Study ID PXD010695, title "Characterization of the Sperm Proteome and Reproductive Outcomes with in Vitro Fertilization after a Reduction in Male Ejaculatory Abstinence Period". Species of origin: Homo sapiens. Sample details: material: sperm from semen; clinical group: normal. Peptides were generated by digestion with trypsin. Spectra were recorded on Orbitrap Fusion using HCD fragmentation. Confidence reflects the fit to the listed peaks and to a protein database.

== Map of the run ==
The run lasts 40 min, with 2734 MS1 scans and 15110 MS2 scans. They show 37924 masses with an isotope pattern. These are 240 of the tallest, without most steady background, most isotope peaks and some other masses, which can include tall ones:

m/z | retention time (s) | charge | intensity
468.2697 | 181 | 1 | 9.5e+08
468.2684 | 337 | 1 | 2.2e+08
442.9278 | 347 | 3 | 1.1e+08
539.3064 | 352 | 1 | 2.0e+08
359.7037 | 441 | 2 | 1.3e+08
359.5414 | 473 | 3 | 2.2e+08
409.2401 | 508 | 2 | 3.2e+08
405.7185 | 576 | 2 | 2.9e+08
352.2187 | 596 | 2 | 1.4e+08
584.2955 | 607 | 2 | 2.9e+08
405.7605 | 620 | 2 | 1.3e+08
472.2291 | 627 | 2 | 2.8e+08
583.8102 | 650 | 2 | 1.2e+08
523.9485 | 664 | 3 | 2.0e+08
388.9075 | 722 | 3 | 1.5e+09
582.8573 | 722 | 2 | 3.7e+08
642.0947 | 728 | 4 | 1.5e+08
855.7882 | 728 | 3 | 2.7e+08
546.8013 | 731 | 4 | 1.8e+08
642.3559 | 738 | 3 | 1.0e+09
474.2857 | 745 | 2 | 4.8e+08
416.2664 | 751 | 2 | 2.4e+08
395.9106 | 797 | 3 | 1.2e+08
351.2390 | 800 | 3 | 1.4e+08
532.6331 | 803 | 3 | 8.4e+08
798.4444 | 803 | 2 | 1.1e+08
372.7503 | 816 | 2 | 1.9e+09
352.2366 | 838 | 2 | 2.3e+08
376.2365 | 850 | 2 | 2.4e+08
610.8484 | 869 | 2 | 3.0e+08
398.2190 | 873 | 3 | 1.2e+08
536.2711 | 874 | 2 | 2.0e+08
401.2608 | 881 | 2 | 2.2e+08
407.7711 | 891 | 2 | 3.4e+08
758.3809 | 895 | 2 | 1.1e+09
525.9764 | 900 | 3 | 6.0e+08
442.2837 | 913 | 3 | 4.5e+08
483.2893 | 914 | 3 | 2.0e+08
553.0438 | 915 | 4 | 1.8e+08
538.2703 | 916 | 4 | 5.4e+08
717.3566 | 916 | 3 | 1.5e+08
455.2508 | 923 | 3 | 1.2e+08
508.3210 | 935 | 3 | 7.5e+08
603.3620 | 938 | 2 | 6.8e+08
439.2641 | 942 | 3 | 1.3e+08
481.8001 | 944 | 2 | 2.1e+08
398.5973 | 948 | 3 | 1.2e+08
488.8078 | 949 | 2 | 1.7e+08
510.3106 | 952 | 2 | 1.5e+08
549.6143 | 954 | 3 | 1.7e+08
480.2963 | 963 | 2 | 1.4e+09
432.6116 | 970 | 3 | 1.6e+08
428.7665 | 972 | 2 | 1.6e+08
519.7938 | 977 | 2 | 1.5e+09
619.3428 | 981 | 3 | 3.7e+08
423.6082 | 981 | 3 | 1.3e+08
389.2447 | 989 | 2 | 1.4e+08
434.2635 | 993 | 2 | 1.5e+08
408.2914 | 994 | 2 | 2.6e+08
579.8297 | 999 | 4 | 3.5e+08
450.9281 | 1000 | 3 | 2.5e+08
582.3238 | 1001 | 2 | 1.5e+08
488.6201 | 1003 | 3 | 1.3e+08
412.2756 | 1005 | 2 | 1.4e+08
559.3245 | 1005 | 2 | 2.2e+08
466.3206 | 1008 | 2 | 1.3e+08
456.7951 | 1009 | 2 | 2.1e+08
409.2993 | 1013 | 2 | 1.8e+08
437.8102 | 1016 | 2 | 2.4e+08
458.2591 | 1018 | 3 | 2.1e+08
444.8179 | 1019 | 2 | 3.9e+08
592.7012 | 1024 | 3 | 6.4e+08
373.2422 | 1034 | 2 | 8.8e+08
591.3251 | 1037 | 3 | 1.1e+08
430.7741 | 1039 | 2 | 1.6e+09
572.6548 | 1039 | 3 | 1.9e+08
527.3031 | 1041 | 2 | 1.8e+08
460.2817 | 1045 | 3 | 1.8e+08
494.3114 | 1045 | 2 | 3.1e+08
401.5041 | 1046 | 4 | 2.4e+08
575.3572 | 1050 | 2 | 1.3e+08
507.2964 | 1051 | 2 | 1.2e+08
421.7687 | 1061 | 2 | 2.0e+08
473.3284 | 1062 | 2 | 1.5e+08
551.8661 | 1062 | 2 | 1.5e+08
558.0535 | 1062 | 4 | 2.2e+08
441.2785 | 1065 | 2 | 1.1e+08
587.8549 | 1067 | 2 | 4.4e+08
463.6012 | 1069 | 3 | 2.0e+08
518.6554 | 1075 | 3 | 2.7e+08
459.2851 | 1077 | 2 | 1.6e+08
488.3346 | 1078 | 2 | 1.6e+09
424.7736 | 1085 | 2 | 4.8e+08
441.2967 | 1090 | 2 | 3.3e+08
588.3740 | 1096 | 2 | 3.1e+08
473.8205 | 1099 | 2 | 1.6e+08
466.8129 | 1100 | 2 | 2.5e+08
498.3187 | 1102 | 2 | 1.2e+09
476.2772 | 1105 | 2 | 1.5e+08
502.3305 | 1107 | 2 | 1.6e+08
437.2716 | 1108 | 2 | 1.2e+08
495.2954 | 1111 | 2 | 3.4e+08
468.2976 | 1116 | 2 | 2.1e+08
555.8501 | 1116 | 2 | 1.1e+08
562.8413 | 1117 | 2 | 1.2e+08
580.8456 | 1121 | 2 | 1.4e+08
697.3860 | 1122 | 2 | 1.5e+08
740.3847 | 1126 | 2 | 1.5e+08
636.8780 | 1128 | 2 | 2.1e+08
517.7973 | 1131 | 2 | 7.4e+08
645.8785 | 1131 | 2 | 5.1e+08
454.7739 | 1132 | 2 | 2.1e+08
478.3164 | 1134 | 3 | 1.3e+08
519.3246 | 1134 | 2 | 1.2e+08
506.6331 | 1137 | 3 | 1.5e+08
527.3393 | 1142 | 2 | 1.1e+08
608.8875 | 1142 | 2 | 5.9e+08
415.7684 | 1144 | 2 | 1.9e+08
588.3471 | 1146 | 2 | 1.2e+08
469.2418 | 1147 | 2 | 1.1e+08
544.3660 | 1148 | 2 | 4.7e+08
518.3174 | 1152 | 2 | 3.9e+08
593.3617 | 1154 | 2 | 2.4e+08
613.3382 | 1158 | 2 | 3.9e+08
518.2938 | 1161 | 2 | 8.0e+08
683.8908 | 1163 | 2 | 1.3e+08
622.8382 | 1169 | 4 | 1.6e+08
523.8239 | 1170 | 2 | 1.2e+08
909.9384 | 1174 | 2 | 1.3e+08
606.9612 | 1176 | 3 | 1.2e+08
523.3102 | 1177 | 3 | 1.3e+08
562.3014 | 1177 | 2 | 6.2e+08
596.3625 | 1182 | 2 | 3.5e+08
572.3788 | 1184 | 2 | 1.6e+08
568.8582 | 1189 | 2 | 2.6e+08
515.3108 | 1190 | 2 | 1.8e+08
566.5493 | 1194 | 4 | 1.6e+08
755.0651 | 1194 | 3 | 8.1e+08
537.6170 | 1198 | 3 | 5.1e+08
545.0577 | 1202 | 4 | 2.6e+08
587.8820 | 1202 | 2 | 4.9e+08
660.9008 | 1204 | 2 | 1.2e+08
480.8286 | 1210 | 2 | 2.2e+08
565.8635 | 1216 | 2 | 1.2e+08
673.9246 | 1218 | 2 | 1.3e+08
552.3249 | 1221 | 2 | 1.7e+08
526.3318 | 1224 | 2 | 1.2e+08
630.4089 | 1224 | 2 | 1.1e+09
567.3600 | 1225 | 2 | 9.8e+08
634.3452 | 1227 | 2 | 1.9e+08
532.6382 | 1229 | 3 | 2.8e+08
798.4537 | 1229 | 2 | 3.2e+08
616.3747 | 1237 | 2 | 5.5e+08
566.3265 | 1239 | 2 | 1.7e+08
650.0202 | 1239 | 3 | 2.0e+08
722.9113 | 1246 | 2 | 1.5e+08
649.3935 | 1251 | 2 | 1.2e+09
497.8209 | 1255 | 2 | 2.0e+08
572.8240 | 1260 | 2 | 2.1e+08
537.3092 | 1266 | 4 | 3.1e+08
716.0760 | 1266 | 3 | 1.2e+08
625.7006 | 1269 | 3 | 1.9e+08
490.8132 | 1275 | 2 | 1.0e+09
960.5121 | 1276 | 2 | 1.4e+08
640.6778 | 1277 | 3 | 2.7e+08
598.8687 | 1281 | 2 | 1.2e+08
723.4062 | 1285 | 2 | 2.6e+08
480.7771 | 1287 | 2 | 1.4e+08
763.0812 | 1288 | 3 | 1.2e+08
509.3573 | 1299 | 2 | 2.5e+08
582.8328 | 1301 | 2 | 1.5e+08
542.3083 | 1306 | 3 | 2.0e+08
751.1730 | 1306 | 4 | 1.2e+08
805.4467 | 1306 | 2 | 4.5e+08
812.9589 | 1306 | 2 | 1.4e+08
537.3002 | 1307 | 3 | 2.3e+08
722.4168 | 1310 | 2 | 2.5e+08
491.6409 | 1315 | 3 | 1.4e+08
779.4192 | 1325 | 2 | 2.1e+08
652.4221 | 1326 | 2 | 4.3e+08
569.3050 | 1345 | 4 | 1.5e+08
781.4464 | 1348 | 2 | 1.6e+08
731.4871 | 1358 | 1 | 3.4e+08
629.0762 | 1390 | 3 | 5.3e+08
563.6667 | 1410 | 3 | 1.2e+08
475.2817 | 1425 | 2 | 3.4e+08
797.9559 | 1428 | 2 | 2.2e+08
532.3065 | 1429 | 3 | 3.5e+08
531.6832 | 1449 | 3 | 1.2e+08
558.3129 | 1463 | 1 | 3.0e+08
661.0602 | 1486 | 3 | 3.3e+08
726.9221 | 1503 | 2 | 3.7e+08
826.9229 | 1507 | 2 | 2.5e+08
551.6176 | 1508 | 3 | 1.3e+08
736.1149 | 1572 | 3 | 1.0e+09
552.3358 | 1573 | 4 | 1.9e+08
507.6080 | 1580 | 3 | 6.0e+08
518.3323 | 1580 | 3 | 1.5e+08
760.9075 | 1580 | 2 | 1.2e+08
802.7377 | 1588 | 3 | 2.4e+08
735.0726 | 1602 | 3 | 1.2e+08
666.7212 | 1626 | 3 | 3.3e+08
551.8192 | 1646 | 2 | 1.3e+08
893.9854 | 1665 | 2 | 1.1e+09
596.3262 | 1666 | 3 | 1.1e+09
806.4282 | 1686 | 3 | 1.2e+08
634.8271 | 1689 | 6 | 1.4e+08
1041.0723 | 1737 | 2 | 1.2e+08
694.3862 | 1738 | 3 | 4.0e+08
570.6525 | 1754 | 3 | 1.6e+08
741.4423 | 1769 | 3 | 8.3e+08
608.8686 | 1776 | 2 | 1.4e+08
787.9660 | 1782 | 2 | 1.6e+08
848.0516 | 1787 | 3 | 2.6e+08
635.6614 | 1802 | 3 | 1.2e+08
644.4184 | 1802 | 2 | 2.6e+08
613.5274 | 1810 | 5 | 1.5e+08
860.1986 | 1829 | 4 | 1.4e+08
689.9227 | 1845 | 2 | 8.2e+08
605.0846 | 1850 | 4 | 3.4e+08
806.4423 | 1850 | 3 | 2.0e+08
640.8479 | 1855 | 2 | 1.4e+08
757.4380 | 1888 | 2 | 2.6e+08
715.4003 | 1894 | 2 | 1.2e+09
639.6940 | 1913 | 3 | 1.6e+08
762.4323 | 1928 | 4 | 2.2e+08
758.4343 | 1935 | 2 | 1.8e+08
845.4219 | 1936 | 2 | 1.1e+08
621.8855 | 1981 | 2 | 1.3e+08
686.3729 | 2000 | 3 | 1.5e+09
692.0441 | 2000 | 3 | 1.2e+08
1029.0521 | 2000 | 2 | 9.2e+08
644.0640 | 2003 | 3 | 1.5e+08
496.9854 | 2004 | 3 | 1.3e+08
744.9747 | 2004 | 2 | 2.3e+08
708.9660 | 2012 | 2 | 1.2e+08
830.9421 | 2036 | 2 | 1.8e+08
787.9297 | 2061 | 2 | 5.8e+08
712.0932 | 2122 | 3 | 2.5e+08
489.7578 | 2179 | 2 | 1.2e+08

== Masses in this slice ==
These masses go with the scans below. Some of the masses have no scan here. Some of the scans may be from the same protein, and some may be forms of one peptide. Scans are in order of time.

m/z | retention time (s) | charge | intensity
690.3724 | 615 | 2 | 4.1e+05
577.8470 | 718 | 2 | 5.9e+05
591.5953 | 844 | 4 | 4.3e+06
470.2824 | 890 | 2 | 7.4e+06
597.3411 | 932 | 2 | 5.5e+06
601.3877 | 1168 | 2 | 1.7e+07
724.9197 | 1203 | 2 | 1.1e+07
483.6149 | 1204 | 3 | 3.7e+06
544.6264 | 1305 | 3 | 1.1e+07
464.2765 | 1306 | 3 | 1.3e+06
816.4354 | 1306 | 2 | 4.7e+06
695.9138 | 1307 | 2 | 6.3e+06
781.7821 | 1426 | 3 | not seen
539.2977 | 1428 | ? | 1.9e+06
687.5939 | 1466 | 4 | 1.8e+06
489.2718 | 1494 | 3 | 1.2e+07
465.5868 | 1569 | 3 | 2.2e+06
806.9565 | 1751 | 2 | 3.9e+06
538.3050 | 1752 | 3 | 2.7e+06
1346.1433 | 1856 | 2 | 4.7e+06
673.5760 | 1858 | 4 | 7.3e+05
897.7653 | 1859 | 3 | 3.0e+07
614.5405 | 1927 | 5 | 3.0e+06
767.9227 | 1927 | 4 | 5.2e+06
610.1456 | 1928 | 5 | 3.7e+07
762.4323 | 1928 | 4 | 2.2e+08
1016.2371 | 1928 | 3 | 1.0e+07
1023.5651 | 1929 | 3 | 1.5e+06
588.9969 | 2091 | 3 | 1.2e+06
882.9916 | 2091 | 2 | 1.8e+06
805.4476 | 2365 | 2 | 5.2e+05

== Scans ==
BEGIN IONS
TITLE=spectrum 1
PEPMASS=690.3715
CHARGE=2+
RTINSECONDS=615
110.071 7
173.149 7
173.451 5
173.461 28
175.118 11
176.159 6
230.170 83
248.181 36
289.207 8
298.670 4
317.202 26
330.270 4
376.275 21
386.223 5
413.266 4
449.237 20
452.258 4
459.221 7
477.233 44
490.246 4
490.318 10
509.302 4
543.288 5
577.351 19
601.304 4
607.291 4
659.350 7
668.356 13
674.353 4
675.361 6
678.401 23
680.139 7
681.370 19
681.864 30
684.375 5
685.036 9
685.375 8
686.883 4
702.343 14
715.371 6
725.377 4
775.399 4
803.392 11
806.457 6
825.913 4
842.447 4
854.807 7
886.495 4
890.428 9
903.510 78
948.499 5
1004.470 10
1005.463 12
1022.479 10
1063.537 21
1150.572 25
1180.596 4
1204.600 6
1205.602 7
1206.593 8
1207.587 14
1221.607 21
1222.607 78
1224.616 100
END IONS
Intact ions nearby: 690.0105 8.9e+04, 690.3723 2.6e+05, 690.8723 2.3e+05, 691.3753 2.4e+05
Matched peaks: 376.275 = y1; 490.318 = y2; 577.351 = y3; 678.401 = y4; 806.457 = y5; 903.510 = y6; 452.258 = y6++; 1063.537 = y7; 317.202 = b1; 477.233 = b2; 702.343 = b4; 803.392 = b5; 890.428 = b6; 1004.470 = b7; 459.221 = b2-H2O; 289.207 = a1; 449.237 = a2; 674.353 = a4; 775.399 = a5; 681.370 = parent-H2O++; 681.864 = parent-NH3++; 230.170 = whole tag
Assignment: [+229.1629]-SC[+57.0215]PQTSNK[+229.1629]
Match confidence: near certain
From: Zona pellucida-binding protein 2 (ZPBP2, Q6X784)

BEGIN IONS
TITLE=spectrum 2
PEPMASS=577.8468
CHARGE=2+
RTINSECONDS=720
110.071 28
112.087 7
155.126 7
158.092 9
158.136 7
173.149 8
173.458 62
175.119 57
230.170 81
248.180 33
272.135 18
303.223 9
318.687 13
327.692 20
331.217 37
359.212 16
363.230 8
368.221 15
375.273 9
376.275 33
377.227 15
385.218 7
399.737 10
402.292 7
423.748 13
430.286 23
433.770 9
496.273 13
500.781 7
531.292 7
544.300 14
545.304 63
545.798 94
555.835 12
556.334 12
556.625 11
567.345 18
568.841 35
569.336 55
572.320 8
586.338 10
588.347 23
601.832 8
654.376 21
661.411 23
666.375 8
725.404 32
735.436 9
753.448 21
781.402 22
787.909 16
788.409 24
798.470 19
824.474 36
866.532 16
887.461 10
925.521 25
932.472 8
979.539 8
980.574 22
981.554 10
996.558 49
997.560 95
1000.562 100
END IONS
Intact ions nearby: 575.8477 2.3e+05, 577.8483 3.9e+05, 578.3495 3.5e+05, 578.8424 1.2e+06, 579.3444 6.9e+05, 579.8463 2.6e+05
Matched peaks: 175.119 = y1; 588.347 = y5; 725.404 = y6; 824.474 = y7; 331.217 = b1; 430.286 = b2; 567.345 = b3; 654.376 = b4; 327.692 = b4++; 753.448 = b5; 377.227 = b5++; 866.532 = b6; 433.770 = b6++; 980.574 = b7; 158.092 = y1-NH3; 272.135 = y2-NH3; 385.218 = y3-NH3; 318.687 = b4-H2O++; 735.436 = b5-H2O; 368.221 = b5-H2O++; 303.223 = a1; 402.292 = a2; 568.841 = parent-H2O++; 569.336 = parent-NH3++; 110.071 = immonium H; 112.087 = immonium R-NH3; 230.170 = whole tag
Assignment: [+229.1629]-TVHSVLNR
Match confidence: toss-up
Other contenders: [+229.1629]-TVHSVINR, toss-up
I/L variants: identical fragment masses.
From: Polypeptide N-acetylgalactosaminyltransferase 10 (GALNT10, Q86SR1) (or a close relative)

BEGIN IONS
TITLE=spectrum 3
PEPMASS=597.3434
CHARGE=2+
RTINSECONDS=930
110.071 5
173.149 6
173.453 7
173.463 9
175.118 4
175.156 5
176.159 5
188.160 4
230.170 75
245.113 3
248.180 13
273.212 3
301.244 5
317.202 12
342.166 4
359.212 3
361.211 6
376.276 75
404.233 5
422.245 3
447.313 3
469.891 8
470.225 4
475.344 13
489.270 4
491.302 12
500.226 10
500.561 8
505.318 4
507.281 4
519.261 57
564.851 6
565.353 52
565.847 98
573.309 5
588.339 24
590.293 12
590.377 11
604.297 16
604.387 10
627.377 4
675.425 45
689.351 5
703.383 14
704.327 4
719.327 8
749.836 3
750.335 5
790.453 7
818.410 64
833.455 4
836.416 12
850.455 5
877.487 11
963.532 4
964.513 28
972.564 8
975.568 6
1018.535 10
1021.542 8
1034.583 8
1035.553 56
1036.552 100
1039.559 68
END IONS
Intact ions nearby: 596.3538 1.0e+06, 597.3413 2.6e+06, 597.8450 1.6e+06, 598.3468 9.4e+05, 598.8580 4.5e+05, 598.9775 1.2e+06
Matched peaks: 376.276 = y1; 491.302 = y2; 604.387 = y3; 675.425 = y4; 790.453 = y5; 877.487 = y6; 317.202 = b1; 404.233 = b2; 519.261 = b3; 590.293 = b4; 703.383 = b5; 818.410 = b6; 588.339 = parent-H2O++; 230.170 = whole tag
Assignment: [+229.1629]-SSDALDK[+229.1629]
Match confidence: near certain
From: Heat shock protein HSP 90-alpha (HSP90AA1, P07900) (or a close relative)

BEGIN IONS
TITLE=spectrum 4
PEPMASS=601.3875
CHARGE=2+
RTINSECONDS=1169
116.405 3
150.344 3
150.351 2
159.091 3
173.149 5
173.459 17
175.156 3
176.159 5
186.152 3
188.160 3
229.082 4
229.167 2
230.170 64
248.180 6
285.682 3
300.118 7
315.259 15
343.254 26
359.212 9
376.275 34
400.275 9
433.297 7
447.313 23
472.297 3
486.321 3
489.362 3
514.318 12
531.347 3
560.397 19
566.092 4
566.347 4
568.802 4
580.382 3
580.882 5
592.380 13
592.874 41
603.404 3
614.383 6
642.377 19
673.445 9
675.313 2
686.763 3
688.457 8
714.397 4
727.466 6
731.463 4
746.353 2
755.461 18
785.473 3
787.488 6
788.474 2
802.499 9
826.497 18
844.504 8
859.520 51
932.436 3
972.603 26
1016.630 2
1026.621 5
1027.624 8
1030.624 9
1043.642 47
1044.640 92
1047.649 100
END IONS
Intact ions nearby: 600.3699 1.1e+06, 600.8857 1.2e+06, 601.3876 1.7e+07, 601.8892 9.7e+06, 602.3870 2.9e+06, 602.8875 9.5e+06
Matched peaks: 376.275 = y1; 447.313 = y2; 560.397 = y3; 688.457 = y4; 802.499 = y5; 859.520 = y6; 343.254 = b1; 400.275 = b2; 514.318 = b3; 642.377 = b4; 755.461 = b5; 826.497 = b6; 785.473 = y5-NH3; 315.259 = a1; 486.321 = a3; 614.383 = a4; 727.466 = a5; 592.380 = parent-H2O++; 592.874 = parent-NH3++; 230.170 = whole tag
Assignment: [+229.1629]-LGNQLAK[+229.1629]
Match confidence: near certain
From: Presequence protease, mitochondrial (PITRM1, Q5JRX3)

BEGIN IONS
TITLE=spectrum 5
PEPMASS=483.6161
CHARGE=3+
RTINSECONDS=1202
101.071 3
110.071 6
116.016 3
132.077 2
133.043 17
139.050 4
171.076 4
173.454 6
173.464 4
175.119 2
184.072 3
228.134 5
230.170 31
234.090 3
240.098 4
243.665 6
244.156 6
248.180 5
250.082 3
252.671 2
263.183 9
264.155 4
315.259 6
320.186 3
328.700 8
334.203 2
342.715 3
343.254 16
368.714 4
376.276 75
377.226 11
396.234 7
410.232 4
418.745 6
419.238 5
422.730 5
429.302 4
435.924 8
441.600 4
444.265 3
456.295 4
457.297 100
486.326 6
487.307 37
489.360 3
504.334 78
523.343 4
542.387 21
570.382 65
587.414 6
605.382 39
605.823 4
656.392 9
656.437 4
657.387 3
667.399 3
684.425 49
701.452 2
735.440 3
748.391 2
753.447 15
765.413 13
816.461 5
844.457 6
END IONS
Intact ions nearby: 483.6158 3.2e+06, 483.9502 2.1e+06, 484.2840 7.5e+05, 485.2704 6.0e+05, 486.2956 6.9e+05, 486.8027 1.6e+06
Matched peaks: 376.276 = y1; 504.334 = y2; 252.671 = y2++; 605.382 = y3; 765.413 = y4; 343.254 = b1; 457.297 = b2; 570.382 = b3; 684.425 = b4; 844.457 = b5; 486.326 = y2-H2O; 487.307 = y2-NH3; 244.156 = y2-NH3++; 748.391 = y4-NH3; 667.399 = b4-NH3; 315.259 = a1; 429.302 = a2; 542.387 = a3; 816.461 = a5; 228.134 = int. NL; 101.071 = immonium Q; 133.043 = immonium C(cam); 230.170 = whole tag
Assignment: [+229.1629]-INLNC[+57.0215]TQK[+229.1629]
Match confidence: near certain
From: NIF3-like protein 1 (NIF3L1, Q9GZT8)

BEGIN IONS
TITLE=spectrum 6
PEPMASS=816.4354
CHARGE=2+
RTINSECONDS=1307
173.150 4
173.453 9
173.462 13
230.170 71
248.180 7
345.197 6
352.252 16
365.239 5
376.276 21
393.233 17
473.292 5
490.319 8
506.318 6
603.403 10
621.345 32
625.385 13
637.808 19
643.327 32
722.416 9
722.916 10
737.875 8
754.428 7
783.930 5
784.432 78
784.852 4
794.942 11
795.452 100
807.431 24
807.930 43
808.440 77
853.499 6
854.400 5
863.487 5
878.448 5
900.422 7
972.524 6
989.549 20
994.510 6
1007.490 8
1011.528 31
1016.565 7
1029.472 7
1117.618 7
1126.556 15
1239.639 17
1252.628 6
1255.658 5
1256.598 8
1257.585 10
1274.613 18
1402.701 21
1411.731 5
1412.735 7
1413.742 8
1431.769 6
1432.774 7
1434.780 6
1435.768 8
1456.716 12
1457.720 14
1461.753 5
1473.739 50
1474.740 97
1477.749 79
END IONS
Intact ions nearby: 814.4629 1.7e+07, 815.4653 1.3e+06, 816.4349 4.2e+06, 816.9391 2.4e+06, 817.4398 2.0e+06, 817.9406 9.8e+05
Matched peaks: 376.276 = y1; 490.319 = y2; 603.403 = y3; 754.428 = y4; 1011.528 = y6; 1126.556 = y7; 1239.639 = y8; 393.233 = b1; 506.318 = b2; 621.345 = b3; 878.448 = b5; 1029.472 = b6; 1256.598 = b8; 473.292 = y2-NH3; 994.510 = y6-NH3; 365.239 = a1; 807.431 = parent-H2O++; 807.930 = parent-NH3++; 230.170 = whole tag
Assignment: [+229.1629]-YIDQEELNK[+229.1629] with a sodium ion in place of a proton (+21.982 Da); the site is not settled
Match confidence: very likely
From: Heat shock protein HSP 90-alpha (HSP90AA1, P07900) (or a close relative)

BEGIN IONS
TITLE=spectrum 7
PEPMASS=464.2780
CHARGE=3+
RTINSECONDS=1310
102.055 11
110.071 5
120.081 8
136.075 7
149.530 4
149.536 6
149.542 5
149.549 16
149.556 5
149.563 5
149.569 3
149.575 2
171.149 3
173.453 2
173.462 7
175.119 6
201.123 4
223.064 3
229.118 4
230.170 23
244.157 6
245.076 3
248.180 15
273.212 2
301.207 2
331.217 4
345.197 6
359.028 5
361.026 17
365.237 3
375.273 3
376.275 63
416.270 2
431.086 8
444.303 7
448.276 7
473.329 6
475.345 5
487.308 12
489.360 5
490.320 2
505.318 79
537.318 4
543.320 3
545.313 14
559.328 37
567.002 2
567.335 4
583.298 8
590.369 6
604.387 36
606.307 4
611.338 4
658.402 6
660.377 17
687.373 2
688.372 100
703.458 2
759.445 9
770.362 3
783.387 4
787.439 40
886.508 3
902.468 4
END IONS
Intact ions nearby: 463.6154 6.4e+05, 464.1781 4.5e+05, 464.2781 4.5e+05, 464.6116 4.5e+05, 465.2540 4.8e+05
Matched peaks: 376.275 = y1; 505.318 = y2; 604.387 = y3; 703.458 = y4; 331.217 = b1; 444.303 = b2; 559.328 = b3; 688.372 = b4; 787.439 = b5; 886.508 = b6; 487.308 = y2-H2O; 244.157 = y2-H2O++; 660.377 = a4; 759.445 = a5; 201.123 = int. ID-CO; 229.118 = int. ID; 245.076 = int. DE; 102.055 = immonium E; 230.170 = whole tag
Assignment: [+229.1629]-TIDEVVEK[+229.1629]
Match confidence: near certain
From: Presequence protease, mitochondrial (PITRM1, Q5JRX3)

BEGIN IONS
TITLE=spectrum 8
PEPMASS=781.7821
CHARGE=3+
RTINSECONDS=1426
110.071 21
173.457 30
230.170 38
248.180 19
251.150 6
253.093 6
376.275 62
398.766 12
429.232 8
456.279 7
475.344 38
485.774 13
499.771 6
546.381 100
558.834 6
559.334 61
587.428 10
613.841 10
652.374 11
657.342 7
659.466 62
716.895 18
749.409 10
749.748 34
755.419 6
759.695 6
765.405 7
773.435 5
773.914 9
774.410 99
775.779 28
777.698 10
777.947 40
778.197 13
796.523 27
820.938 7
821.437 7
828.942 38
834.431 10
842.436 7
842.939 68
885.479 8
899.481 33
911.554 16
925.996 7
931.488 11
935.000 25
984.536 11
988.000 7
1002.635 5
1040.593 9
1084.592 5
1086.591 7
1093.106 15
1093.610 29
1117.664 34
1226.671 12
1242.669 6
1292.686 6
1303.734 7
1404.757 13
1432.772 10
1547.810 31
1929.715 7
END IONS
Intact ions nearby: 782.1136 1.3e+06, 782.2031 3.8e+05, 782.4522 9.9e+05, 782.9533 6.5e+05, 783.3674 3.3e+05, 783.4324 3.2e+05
Matched peaks: 376.275 = y1; 475.344 = y2; 546.381 = y3; 659.466 = y4; 796.523 = y5; 398.766 = y5++; 911.554 = y6; 456.279 = y6++; 1040.593 = y7; 1226.671 = y8; 613.841 = y8++; 587.428 = b1; 1002.635 = b5; 1117.664 = b6; 559.334 = b6++; 1303.734 = b7; 652.374 = b7++; 1432.772 = b8; 716.895 = b8++; 1547.810 = b9; 774.410 = b9++; 842.939 = b10++; 899.481 = b11++; 935.000 = b12++; 984.536 = b13++; 765.405 = b9-H2O++; 834.431 = b10-NH3++; 925.996 = b12-H2O++; 775.779 = parent-H2O+++; 251.150 = int. HL; 253.093 = int. DH; 110.071 = immonium H; 230.170 = whole tag
Assignment: [+229.1629]-K[+229.1629]SLTNDWEDHLAVK[+229.1629]
Match confidence: near certain
From: Heat shock protein HSP 90-alpha (HSP90AA1, P07900) (or a close relative)

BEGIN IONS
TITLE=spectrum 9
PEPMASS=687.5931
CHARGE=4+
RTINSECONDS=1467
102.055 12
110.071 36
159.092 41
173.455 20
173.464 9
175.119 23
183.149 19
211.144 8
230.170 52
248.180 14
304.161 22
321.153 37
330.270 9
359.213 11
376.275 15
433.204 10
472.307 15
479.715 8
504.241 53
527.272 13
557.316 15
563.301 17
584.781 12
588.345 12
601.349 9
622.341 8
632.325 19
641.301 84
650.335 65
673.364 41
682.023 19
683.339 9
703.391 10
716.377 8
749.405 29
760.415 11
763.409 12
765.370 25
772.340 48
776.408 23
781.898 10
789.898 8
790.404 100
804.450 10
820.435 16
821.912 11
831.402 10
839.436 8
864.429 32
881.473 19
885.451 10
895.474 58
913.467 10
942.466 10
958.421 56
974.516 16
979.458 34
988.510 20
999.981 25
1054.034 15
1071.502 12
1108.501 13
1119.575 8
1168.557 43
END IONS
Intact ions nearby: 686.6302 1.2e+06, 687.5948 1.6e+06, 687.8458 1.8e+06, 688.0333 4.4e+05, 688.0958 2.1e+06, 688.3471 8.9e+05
Matched peaks: 175.119 = y1; 304.161 = y2; 433.204 = y3; 504.241 = y4; 641.301 = y5; 321.153 = y5++; 772.340 = y6; 958.421 = y7; 479.715 = y7++; 1071.502 = y8; 1168.557 = y9; 584.781 = y9++; 763.409 = y10++; 820.435 = y11++; 942.466 = y13++; 999.981 = y14++; 359.213 = b1; 563.301 = b3; 650.335 = b4; 749.405 = b5; 864.429 = b6; 979.458 = b7; 1108.501 = b8; 790.404 = b10++; 895.474 = b12++; 988.510 = b13++; 1054.034 = b14++; 632.325 = b4-H2O; 781.898 = b10-NH3++; 622.341 = a4; 683.339 = parent-NH3++++; 183.149 = int. PI-CO; 211.144 = int. PI; 472.307 = int. NK[+229.1629]; 601.349 = int. ENK[+229.1629]; 716.377 = int. DENK[+229.1629]; 102.055 = immonium E; 110.071 = immonium H; 159.092 = immonium W; 230.170 = whole tag
Assignment: [+229.1629]-EFGSVDDENK[+229.1629]PIWMHAEER
Match confidence: near certain
From: Kinesin light chain 1 (KLC1, Q07866)

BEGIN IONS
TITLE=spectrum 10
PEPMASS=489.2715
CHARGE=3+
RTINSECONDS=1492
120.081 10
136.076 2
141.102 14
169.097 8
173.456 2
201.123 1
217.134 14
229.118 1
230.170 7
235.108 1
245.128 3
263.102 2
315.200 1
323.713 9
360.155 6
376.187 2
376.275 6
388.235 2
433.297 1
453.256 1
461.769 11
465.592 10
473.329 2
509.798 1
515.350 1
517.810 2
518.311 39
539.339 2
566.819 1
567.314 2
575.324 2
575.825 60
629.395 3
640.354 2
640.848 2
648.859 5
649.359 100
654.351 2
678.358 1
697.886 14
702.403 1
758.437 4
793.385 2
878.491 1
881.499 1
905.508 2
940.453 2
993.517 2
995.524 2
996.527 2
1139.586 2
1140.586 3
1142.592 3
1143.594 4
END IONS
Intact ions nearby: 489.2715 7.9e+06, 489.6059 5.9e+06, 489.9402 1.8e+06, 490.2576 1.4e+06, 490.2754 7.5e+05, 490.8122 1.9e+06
Matched peaks: 376.275 = y1; 323.713 = y3++; 388.235 = y4++; 461.769 = y5++; 518.311 = y6++; 575.825 = y7++; 649.359 = y8++; 697.886 = y9++; 465.592 = y9+++; 169.097 = b2; 515.350 = y2-NH3; 629.395 = y3-NH3; 315.200 = y3-NH3++; 758.437 = y4-NH3; 905.508 = y5-NH3; 453.256 = y5-NH3++; 509.798 = y6-NH3++; 566.819 = y7-H2O++; 567.314 = y7-NH3++; 640.354 = y8-H2O++; 640.848 = y8-NH3++; 141.102 = a2; 201.123 = int. DL-CO; 217.134 = int. PF-CO; 229.118 = int. DL; 235.108 = int. FD-CO; 245.128 = int. PF; 263.102 = int. FD; 360.155 = int. PFD; 376.187 = int. FDL; 120.081 = immonium F; 230.170 = whole tag
Assignment: APFDLFENRK[+229.1629]
Match confidence: near certain
From: Heat shock protein HSP 90-alpha (HSP90AA1, P07900)

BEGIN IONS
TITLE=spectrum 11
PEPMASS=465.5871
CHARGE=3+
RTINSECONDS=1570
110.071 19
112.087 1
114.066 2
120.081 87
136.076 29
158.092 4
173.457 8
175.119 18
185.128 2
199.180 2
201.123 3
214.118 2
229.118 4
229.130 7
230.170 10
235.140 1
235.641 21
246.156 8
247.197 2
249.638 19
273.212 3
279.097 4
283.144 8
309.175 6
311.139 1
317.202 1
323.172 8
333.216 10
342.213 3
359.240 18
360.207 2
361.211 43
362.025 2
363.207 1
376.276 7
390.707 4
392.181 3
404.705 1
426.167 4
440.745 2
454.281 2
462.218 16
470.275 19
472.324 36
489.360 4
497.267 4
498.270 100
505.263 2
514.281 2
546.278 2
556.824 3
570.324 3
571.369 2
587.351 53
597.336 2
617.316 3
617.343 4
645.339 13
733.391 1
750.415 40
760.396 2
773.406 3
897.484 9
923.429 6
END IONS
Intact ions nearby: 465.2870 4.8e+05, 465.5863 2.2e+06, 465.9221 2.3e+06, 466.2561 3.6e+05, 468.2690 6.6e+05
Matched peaks: 175.119 = y1; 246.156 = y2; 359.240 = y3; 472.324 = y4; 587.351 = y5; 750.415 = y6; 897.484 = y7; 361.211 = b1; 498.270 = b2; 249.638 = b2++; 645.339 = b3; 323.172 = b3++; 404.705 = b4++; 923.429 = b5; 462.218 = b5++; 158.092 = y1-NH3; 229.130 = y2-NH3; 342.213 = y3-NH3; 570.324 = y5-NH3; 733.391 = y6-NH3; 333.216 = a1; 470.275 = a2; 617.343 = a3; 185.128 = int. IA; 201.123 = int. DI-CO; 229.118 = int. DI; 279.097 = int. YD; 283.144 = int. FY-CO; 311.139 = int. FY; 392.181 = int. YDI; 426.167 = int. FYD; 505.263 = int. YDII; 110.071 = immonium H; 112.087 = immonium R-NH3; 120.081 = immonium F; 136.076 = immonium Y; 230.170 = whole tag
Assignment: [+229.1629]-MHFYDIIAR
Match confidence: near certain
From: Dynein regulatory complex protein 9 (IQCG, Q9H095)

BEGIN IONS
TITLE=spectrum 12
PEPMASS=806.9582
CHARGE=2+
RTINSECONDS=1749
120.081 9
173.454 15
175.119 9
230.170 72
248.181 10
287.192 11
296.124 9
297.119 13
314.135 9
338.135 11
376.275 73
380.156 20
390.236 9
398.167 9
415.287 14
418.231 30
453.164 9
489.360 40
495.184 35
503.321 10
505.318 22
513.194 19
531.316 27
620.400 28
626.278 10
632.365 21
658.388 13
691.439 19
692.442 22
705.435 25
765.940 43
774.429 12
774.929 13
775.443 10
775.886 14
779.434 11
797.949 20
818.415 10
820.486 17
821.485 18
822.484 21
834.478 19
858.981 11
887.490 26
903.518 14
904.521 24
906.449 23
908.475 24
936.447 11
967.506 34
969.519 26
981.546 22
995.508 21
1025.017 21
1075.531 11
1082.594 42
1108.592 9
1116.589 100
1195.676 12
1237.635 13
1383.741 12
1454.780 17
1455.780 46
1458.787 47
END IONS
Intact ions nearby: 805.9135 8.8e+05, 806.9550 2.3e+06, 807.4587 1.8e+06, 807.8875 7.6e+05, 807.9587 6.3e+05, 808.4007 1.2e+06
Matched peaks: 376.275 = y1; 505.318 = y2; 705.435 = y4; 834.478 = y5; 981.546 = y6; 1082.594 = y7; 1195.676 = y8; 287.192 = b1; 418.231 = b2; 531.316 = b3; 632.365 = b4; 779.434 = b5; 908.475 = b6; 995.508 = b7; 1108.592 = b8; 1237.635 = b9; 390.236 = a2; 503.321 = a3; 967.506 = a7; 797.949 = parent-H2O++; 120.081 = immonium F; 230.170 = whole tag
Assignment: [+229.1629]-GMITFESIEK[+229.1629]
Match confidence: near certain
From: Plasminogen receptor (KT) (PLGRKT, Q9HBL7)

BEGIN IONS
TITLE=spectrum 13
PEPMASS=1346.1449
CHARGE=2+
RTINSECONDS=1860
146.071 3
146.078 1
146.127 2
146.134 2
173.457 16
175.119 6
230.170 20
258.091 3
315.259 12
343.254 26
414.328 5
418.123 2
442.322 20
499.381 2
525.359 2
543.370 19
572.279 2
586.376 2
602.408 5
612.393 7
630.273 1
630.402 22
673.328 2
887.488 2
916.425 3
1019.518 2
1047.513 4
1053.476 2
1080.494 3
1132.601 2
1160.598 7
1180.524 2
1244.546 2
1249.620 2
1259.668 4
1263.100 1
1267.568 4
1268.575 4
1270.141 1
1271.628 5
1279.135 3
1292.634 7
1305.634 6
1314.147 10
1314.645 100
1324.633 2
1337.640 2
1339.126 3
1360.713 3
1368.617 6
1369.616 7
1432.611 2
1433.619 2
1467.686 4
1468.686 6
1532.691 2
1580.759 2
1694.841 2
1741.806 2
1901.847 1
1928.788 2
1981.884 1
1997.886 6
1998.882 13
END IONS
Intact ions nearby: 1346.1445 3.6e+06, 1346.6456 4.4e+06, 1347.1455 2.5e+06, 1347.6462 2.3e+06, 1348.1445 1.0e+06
Matched peaks: 175.119 = y1; 1244.546 = y10; 1432.611 = y12; 343.254 = b1; 442.322 = b2; 543.370 = b3; 630.402 = b4; 887.488 = b6; 1047.513 = b7; 1160.598 = b8; 1259.668 = b9; 1360.713 = b10; 572.279 = y5-CH4SO; 673.328 = y6-CH4SO; 916.425 = y8-CH4SO; 1267.568 = y11-CH4SO; 1368.617 = y12-CH4SO; 1467.686 = y13-CH4SO; 1580.759 = y14-CH4SO; 1997.886 = y17-CH4SO; 525.359 = b3-H2O; 612.393 = b4-H2O; 315.259 = a1; 414.328 = a2; 602.408 = a4; 1019.518 = a7; 1132.601 = a8; 1314.147 = parent-CH4SO++; 418.123 = int. PC[+57.0215]C[+57.0215]; 630.273 = int. PC[+57.0215]C[+57.0215]IV; 230.170 = whole tag; 1268.575 = y11-CH4SO iso1; 1369.616 = y12-CH4SO iso1; 1433.619 = y12 iso1; 1468.686 = y13-CH4SO iso1; 1998.882 = y17-CH4SO iso1
Assignment: [+229.1629]-LVTSPC[+57.0215]C[+57.0215]IVTSTYGWTANM[+15.9949]ER
Match confidence: near certain
From: Heat shock protein HSP 90-alpha (HSP90AA1, P07900)

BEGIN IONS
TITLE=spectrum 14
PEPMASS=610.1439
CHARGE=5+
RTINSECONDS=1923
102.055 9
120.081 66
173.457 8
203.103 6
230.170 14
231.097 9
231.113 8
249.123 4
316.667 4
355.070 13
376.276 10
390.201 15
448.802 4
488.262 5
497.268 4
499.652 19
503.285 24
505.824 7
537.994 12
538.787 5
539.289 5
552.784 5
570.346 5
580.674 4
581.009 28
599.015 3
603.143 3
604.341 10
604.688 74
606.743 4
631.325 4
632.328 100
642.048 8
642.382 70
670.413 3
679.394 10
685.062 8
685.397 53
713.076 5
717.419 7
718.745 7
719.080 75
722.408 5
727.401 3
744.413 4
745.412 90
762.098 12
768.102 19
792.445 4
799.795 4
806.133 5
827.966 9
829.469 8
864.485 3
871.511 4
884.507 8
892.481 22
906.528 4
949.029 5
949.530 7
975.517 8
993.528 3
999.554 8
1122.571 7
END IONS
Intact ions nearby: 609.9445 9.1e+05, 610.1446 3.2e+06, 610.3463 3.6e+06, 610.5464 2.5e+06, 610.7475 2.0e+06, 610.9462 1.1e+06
Matched peaks: 376.276 = y1; 448.802 = y3++; 505.824 = y4++; 570.346 = y5++; 499.652 = y6+++; 537.994 = y7+++; 581.009 = y8+++; 906.528 = y9++; 604.688 = y9+++; 642.382 = y10+++; 685.397 = y11+++; 719.080 = y12+++; 768.102 = y13+++; 390.201 = b1; 503.285 = b2; 632.328 = b3; 745.412 = b4; 892.481 = b5; 993.528 = b6; 1122.571 = b7; 727.401 = b4-H2O; 975.517 = b6-H2O; 717.419 = a4; 864.485 = a5; 606.743 = parent-NH3^5; 203.103 = int. TE-CO; 231.097 = int. TE; 231.113 = int. FT-H2O; 249.123 = int. FT; 102.055 = immonium E; 120.081 = immonium F; 230.170 = whole tag
Assignment: [+229.1629]-C[+57.0215]LELFTELAEDK[+229.1629]ENYK[+229.1629]K[+229.1629]
Match confidence: near certain
From: Heat shock protein HSP 90-alpha (HSP90AA1, P07900)

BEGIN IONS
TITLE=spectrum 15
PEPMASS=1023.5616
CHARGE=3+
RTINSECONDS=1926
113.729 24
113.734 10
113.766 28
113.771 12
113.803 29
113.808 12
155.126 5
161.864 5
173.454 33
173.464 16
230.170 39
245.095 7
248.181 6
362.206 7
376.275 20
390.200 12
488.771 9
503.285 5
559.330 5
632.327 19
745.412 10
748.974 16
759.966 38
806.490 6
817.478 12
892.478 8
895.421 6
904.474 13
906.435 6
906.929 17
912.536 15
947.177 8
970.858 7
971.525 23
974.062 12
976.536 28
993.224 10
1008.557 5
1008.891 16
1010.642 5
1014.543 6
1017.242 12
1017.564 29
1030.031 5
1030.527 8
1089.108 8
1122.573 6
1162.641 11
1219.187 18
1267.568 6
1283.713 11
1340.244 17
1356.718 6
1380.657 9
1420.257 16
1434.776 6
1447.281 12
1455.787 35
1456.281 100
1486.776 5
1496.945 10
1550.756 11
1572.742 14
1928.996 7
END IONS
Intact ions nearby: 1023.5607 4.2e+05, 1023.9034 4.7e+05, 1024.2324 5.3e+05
Against scan 14, the neutral mass is about 21.98 Da heavier. Shared peaks include scan 14's b1, b2, b3, b4, b5, b7 and y1.
Matched peaks: 376.275 = y1; 1010.642 = y4; 1496.945 = y6; 748.974 = y6++; 817.478 = y7++; 974.062 = y10++; 1089.108 = y12++; 1162.641 = y13++; 1219.187 = y14++; 1283.713 = y15++; 1340.244 = y16++; 390.200 = b1; 503.285 = b2; 632.327 = b3; 745.412 = b4; 892.478 = b5; 1122.573 = b7; 1572.742 = b11; 1030.031 = b13++; 362.206 = a1; 1017.564 = parent-H2O+++; 230.170 = whole tag; 1030.527 = b13++ iso1
Assignment: [+229.1629]-C[+57.0215]LELFTELAEDK[+229.1629]ENYK[+229.1629]K[+229.1629] and a sodium ion in place of a proton (+21.982 Da), position not fixed by the fragments
Match confidence: very likely
From: Heat shock protein HSP 90-alpha (HSP90AA1, P07900)

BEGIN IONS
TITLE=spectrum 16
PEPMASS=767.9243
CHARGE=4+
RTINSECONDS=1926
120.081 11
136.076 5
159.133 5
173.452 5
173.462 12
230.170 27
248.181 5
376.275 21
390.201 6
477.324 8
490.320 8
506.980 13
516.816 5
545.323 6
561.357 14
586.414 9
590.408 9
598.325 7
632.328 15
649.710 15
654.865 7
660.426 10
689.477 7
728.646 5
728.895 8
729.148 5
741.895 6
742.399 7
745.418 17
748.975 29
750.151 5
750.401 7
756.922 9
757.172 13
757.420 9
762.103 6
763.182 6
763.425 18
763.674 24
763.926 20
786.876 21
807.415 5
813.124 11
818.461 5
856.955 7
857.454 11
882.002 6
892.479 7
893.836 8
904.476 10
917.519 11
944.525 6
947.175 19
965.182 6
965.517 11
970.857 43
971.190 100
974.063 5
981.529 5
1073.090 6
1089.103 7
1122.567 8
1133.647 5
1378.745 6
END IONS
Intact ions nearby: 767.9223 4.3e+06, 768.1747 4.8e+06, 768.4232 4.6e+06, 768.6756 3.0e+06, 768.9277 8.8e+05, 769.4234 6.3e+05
The same neutral mass as scan 15, in a different charge state and at about the same time. A modification may sit on another residue here, which would move the fragments between the two sites. The peaks in common include scan 15's b3, b4, b5, b7, y1, y6++, y10++ and y12++.
Matched peaks: 376.275 = y1; 748.975 = y6++; 882.002 = y8++; 917.519 = y9++; 974.063 = y10++; 649.710 = y10+++; 1089.103 = y12++; 813.124 = y14+++; 893.836 = y16+++; 390.201 = b1; 632.328 = b3; 745.418 = b4; 892.479 = b5; 1122.567 = b7; 965.517 = b12++; 763.425 = parent-H2O++++; 763.674 = parent-NH3++++; 120.081 = immonium F; 136.076 = immonium Y; 230.170 = whole tag; 763.926 = parent-NH3++++ iso1
Assignment: [+229.1629]-C[+57.0215]LELFTELAEDK[+229.1629]ENYK[+229.1629]K[+229.1629] with a sodium ion in place of a proton (+21.982 Da) (unlocalised)
Match confidence: very likely
From: Heat shock protein HSP 90-alpha (HSP90AA1, P07900)

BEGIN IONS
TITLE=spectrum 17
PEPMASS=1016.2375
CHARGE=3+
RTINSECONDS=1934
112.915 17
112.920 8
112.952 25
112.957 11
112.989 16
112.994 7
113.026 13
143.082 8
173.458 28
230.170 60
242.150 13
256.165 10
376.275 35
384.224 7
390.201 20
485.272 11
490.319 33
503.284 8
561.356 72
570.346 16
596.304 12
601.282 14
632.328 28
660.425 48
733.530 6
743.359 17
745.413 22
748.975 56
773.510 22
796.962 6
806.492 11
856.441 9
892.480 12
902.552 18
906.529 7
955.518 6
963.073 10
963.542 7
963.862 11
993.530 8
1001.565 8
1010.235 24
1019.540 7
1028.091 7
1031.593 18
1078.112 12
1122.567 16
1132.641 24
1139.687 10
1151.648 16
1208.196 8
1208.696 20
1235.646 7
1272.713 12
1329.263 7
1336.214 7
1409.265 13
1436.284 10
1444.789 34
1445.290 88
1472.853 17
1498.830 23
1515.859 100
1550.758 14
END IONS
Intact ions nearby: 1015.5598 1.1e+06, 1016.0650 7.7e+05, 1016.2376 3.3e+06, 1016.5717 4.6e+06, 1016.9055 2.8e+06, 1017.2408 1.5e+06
Same neutral mass as scan 14, in a different charge state and at about the same time. The peaks in common include that scan's b3, b4, b5, b6, b7, y1, y5++ and y9++.
Matched peaks: 376.275 = y1; 733.530 = y2; 1139.687 = y5; 570.346 = y5++; 748.975 = y6++; 806.492 = y7++; 906.529 = y9++; 963.073 = y10++; 1078.112 = y12++; 1151.648 = y13++; 1208.196 = y14++; 1272.713 = y15++; 1329.263 = y16++; 390.201 = b1; 503.284 = b2; 632.328 = b3; 745.413 = b4; 892.480 = b5; 993.530 = b6; 1122.567 = b7; 1235.646 = b8; 1550.758 = b11; 1336.214 = b16++; 485.272 = b2-H2O; 1010.235 = parent-H2O+++; 230.170 = whole tag; 1208.696 = y14++ iso1
Assignment: [+229.1629]-C[+57.0215]LELFTELAEDK[+229.1629]ENYK[+229.1629]K[+229.1629]
Match confidence: near certain
From: Heat shock protein HSP 90-alpha (HSP90AA1, P07900)

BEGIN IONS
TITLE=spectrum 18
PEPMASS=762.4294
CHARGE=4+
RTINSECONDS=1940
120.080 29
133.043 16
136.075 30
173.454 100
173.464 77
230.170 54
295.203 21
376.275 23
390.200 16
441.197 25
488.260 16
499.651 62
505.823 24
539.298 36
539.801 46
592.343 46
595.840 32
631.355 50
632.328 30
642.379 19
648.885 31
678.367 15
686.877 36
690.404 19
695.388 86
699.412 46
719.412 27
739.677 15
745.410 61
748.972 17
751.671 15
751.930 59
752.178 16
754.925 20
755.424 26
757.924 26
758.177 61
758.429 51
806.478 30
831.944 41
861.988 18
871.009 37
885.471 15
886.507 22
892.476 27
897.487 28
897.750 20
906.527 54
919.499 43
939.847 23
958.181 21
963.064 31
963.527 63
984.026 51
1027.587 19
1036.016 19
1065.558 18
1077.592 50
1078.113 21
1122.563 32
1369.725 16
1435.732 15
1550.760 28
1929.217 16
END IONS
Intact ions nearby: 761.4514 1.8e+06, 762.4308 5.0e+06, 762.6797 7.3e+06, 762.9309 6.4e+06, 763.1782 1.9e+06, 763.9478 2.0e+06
Same neutral mass as scan 17, at another charge and at about the same time. Shared peaks include that scan's b7, b11, y1, y6++, y7++, y9++, y10++ and y12++.
Matched peaks: 376.275 = y1; 505.823 = y4++; 748.972 = y6++; 499.651 = y6+++; 806.478 = y7++; 871.009 = y8++; 906.527 = y9++; 963.064 = y10++; 642.379 = y10+++; 1027.587 = y11++; 1078.113 = y12++; 886.507 = y16+++; 390.200 = b1; 632.328 = b3; 745.410 = b4; 892.476 = b5; 1122.563 = b7; 1435.732 = b10; 1550.760 = b11; 757.924 = parent-H2O++++; 758.177 = parent-NH3++++; 120.080 = immonium F; 133.043 = immonium C(cam); 136.075 = immonium Y; 230.170 = whole tag; 758.429 = parent-NH3++++ iso1
Assignment: [+229.1629]-C[+57.0215]LELFTELAEDK[+229.1629]ENYK[+229.1629]K[+229.1629]
Match confidence: near certain
From: Heat shock protein HSP 90-alpha (HSP90AA1, P07900)

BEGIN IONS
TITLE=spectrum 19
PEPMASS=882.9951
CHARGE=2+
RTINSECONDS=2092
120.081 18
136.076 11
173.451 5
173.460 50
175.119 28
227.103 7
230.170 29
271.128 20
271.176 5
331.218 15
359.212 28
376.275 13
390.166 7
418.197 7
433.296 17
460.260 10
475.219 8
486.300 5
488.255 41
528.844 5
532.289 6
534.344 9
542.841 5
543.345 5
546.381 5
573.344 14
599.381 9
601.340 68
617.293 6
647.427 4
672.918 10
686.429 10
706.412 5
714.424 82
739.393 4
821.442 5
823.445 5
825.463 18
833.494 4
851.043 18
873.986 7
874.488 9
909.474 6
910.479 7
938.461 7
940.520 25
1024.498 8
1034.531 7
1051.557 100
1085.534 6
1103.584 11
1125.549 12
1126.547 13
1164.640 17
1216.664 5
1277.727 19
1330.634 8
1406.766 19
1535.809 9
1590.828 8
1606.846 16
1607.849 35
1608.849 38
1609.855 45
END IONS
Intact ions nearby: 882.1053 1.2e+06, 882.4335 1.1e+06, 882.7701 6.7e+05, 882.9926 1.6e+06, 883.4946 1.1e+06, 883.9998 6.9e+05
Matched peaks: 175.119 = y1; 825.463 = y6; 1051.557 = y8; 1164.640 = y9; 1277.727 = y10; 1406.766 = y11; 359.212 = b1; 488.255 = b2; 601.340 = b3; 714.424 = b4; 940.520 = b6; 1103.584 = b7; 1216.664 = b8; 271.176 = y2-NH3; 532.289 = y4-NH3; 1034.531 = y8-NH3; 331.218 = a1; 460.260 = a2; 573.344 = a3; 686.429 = a4; 873.986 = parent-H2O++; 227.103 = int. PE; 390.166 = int. PEY; 617.293 = int. PEYLN; 120.081 = immonium F; 136.076 = immonium Y; 230.170 = whole tag; 874.488 = parent-H2O++ iso1
Assignment: [+229.1629]-EELIPEYLNFIR
Match confidence: near certain
From: Heat shock protein HSP 90-alpha (HSP90AA1, P07900) (or a close relative)

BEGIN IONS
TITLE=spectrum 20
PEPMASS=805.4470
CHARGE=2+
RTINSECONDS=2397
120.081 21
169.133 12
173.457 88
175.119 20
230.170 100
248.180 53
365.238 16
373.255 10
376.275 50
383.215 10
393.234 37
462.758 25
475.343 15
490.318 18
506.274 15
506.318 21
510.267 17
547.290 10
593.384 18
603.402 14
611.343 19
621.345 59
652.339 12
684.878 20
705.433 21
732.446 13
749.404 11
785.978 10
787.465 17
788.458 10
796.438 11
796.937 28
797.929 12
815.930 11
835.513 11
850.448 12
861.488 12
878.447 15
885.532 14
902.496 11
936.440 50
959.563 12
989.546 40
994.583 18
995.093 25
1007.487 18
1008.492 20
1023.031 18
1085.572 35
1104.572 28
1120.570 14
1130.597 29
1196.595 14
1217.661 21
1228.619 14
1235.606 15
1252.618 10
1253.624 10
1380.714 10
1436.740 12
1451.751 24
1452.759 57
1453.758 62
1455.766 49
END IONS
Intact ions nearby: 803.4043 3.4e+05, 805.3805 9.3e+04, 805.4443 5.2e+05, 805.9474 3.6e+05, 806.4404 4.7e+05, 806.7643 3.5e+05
Compared with scan 6, this peptide measures about 21.98 Da lighter. The peaks in common include scan 6's b1, b2, b3, b5, y1, y2 and y3. Shifted by that mass: that scan's b6 to 1007.487, y4 to 732.446, y6 to 989.546, y7 to 1104.572, y8 to 1217.661.
Matched peaks: 376.275 = y1; 490.318 = y2; 603.402 = y3; 732.446 = y4; 861.488 = y5; 989.546 = y6; 1104.572 = y7; 1217.661 = y8; 393.234 = b1; 506.318 = b2; 621.345 = b3; 749.404 = b4; 878.447 = b5; 1007.487 = b6; 1120.570 = b7; 365.238 = a1; 850.448 = a5; 796.438 = parent-H2O++; 796.937 = parent-NH3++; 230.170 = whole tag; 1008.492 = b6 iso1
Assignment: [+229.1629]-YIDQEELNK[+229.1629]
Match confidence: near certain
From: Heat shock protein HSP 90-alpha (HSP90AA1, P07900) (or a close relative)

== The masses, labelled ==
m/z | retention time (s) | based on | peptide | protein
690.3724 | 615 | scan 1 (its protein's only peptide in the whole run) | [+229.1629]-SC[+57.0215]PQTSNK[+229.1629] | ZPBP2 (rests on one peptide)
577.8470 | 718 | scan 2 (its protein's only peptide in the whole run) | [+229.1629]-TVHSVLNR (I or L uncertain) | GALNT10 (or a close relative) (rests on one peptide)
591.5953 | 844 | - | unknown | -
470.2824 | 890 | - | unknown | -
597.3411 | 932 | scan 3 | [+229.1629]-SSDALDK[+229.1629] | HSP90AA1 (or a close relative)
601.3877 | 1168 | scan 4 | [+229.1629]-LGNQLAK[+229.1629] | PITRM1
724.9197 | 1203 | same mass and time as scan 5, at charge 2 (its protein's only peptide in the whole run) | [+229.1629]-INLNC[+57.0215]TQK[+229.1629] | NIF3L1 (rests on one peptide)
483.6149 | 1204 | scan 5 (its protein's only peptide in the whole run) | [+229.1629]-INLNC[+57.0215]TQK[+229.1629] | NIF3L1 (rests on one peptide)
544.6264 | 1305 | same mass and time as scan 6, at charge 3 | [+229.1629]-YIDQEELNK[+229.1629], carrying a sodium ion in place of a proton (+21.982 Da) at an undetermined site | HSP90AA1 (or a close relative)
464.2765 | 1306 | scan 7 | [+229.1629]-TIDEVVEK[+229.1629] | PITRM1
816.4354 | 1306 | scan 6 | [+229.1629]-YIDQEELNK[+229.1629] + a sodium ion in place of a proton (+21.982 Da) (site open) | HSP90AA1 (or a close relative)
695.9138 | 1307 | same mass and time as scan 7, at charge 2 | [+229.1629]-TIDEVVEK[+229.1629] | PITRM1
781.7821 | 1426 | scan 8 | [+229.1629]-K[+229.1629]SLTNDWEDHLAVK[+229.1629] | HSP90AA1 (or a close relative)
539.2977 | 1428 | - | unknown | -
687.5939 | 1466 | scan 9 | [+229.1629]-EFGSVDDENK[+229.1629]PIWMHAEER | KLC1
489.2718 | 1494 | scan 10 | APFDLFENRK[+229.1629] | HSP90AA1
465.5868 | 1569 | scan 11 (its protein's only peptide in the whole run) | [+229.1629]-MHFYDIIAR | IQCG (rests on one peptide)
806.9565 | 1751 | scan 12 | [+229.1629]-GMITFESIEK[+229.1629] | PLGRKT
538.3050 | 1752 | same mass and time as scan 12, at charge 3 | [+229.1629]-GMITFESIEK[+229.1629] | PLGRKT
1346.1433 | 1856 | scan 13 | [+229.1629]-LVTSPC[+57.0215]C[+57.0215]IVTSTYGWTANM[+15.9949]ER | HSP90AA1
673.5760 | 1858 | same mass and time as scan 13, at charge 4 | [+229.1629]-LVTSPC[+57.0215]C[+57.0215]IVTSTYGWTANM[+15.9949]ER | HSP90AA1
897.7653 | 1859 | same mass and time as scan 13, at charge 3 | [+229.1629]-LVTSPC[+57.0215]C[+57.0215]IVTSTYGWTANM[+15.9949]ER | HSP90AA1
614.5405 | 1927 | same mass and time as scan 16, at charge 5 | [+229.1629]-C[+57.0215]LELFTELAEDK[+229.1629]ENYK[+229.1629]K[+229.1629] with a sodium ion in place of a proton (+21.982 Da); the site is not settled | HSP90AA1
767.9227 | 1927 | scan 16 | [+229.1629]-C[+57.0215]LELFTELAEDK[+229.1629]ENYK[+229.1629]K[+229.1629] plus a sodium ion in place of a proton (+21.982 Da), site not determined | HSP90AA1
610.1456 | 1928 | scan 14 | [+229.1629]-C[+57.0215]LELFTELAEDK[+229.1629]ENYK[+229.1629]K[+229.1629] | HSP90AA1
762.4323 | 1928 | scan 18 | [+229.1629]-C[+57.0215]LELFTELAEDK[+229.1629]ENYK[+229.1629]K[+229.1629] | HSP90AA1
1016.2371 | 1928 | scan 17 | [+229.1629]-C[+57.0215]LELFTELAEDK[+229.1629]ENYK[+229.1629]K[+229.1629] | HSP90AA1
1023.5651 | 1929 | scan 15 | [+229.1629]-C[+57.0215]LELFTELAEDK[+229.1629]ENYK[+229.1629]K[+229.1629], carrying a sodium ion in place of a proton (+21.982 Da) at an undetermined site | HSP90AA1
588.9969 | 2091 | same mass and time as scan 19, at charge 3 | [+229.1629]-EELIPEYLNFIR | HSP90AA1 (or a close relative)
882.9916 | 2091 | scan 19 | [+229.1629]-EELIPEYLNFIR | HSP90AA1 (or a close relative)
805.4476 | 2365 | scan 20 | [+229.1629]-YIDQEELNK[+229.1629] | HSP90AA1 (or a close relative)

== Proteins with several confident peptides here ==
- Scans 3, 6, 8, 10, 13, 14, 15, 16, 17, 18, 19 and 20: 7 peptides of Heat shock protein HSP 90-alpha (HSP90AA1, P07900). These scans cover residues 52-58, 284-292, 314-327, 347-356, 375-386, 420-436 and 592-612 of its 732 residues. 4 of the peptides could also come from a close relative.
- Scans 4 and 7: 2 peptides of Presequence protease, mitochondrial (PITRM1, Q5JRX3). These scans cover residues 411-418 and 467-473 of its 1037 residues.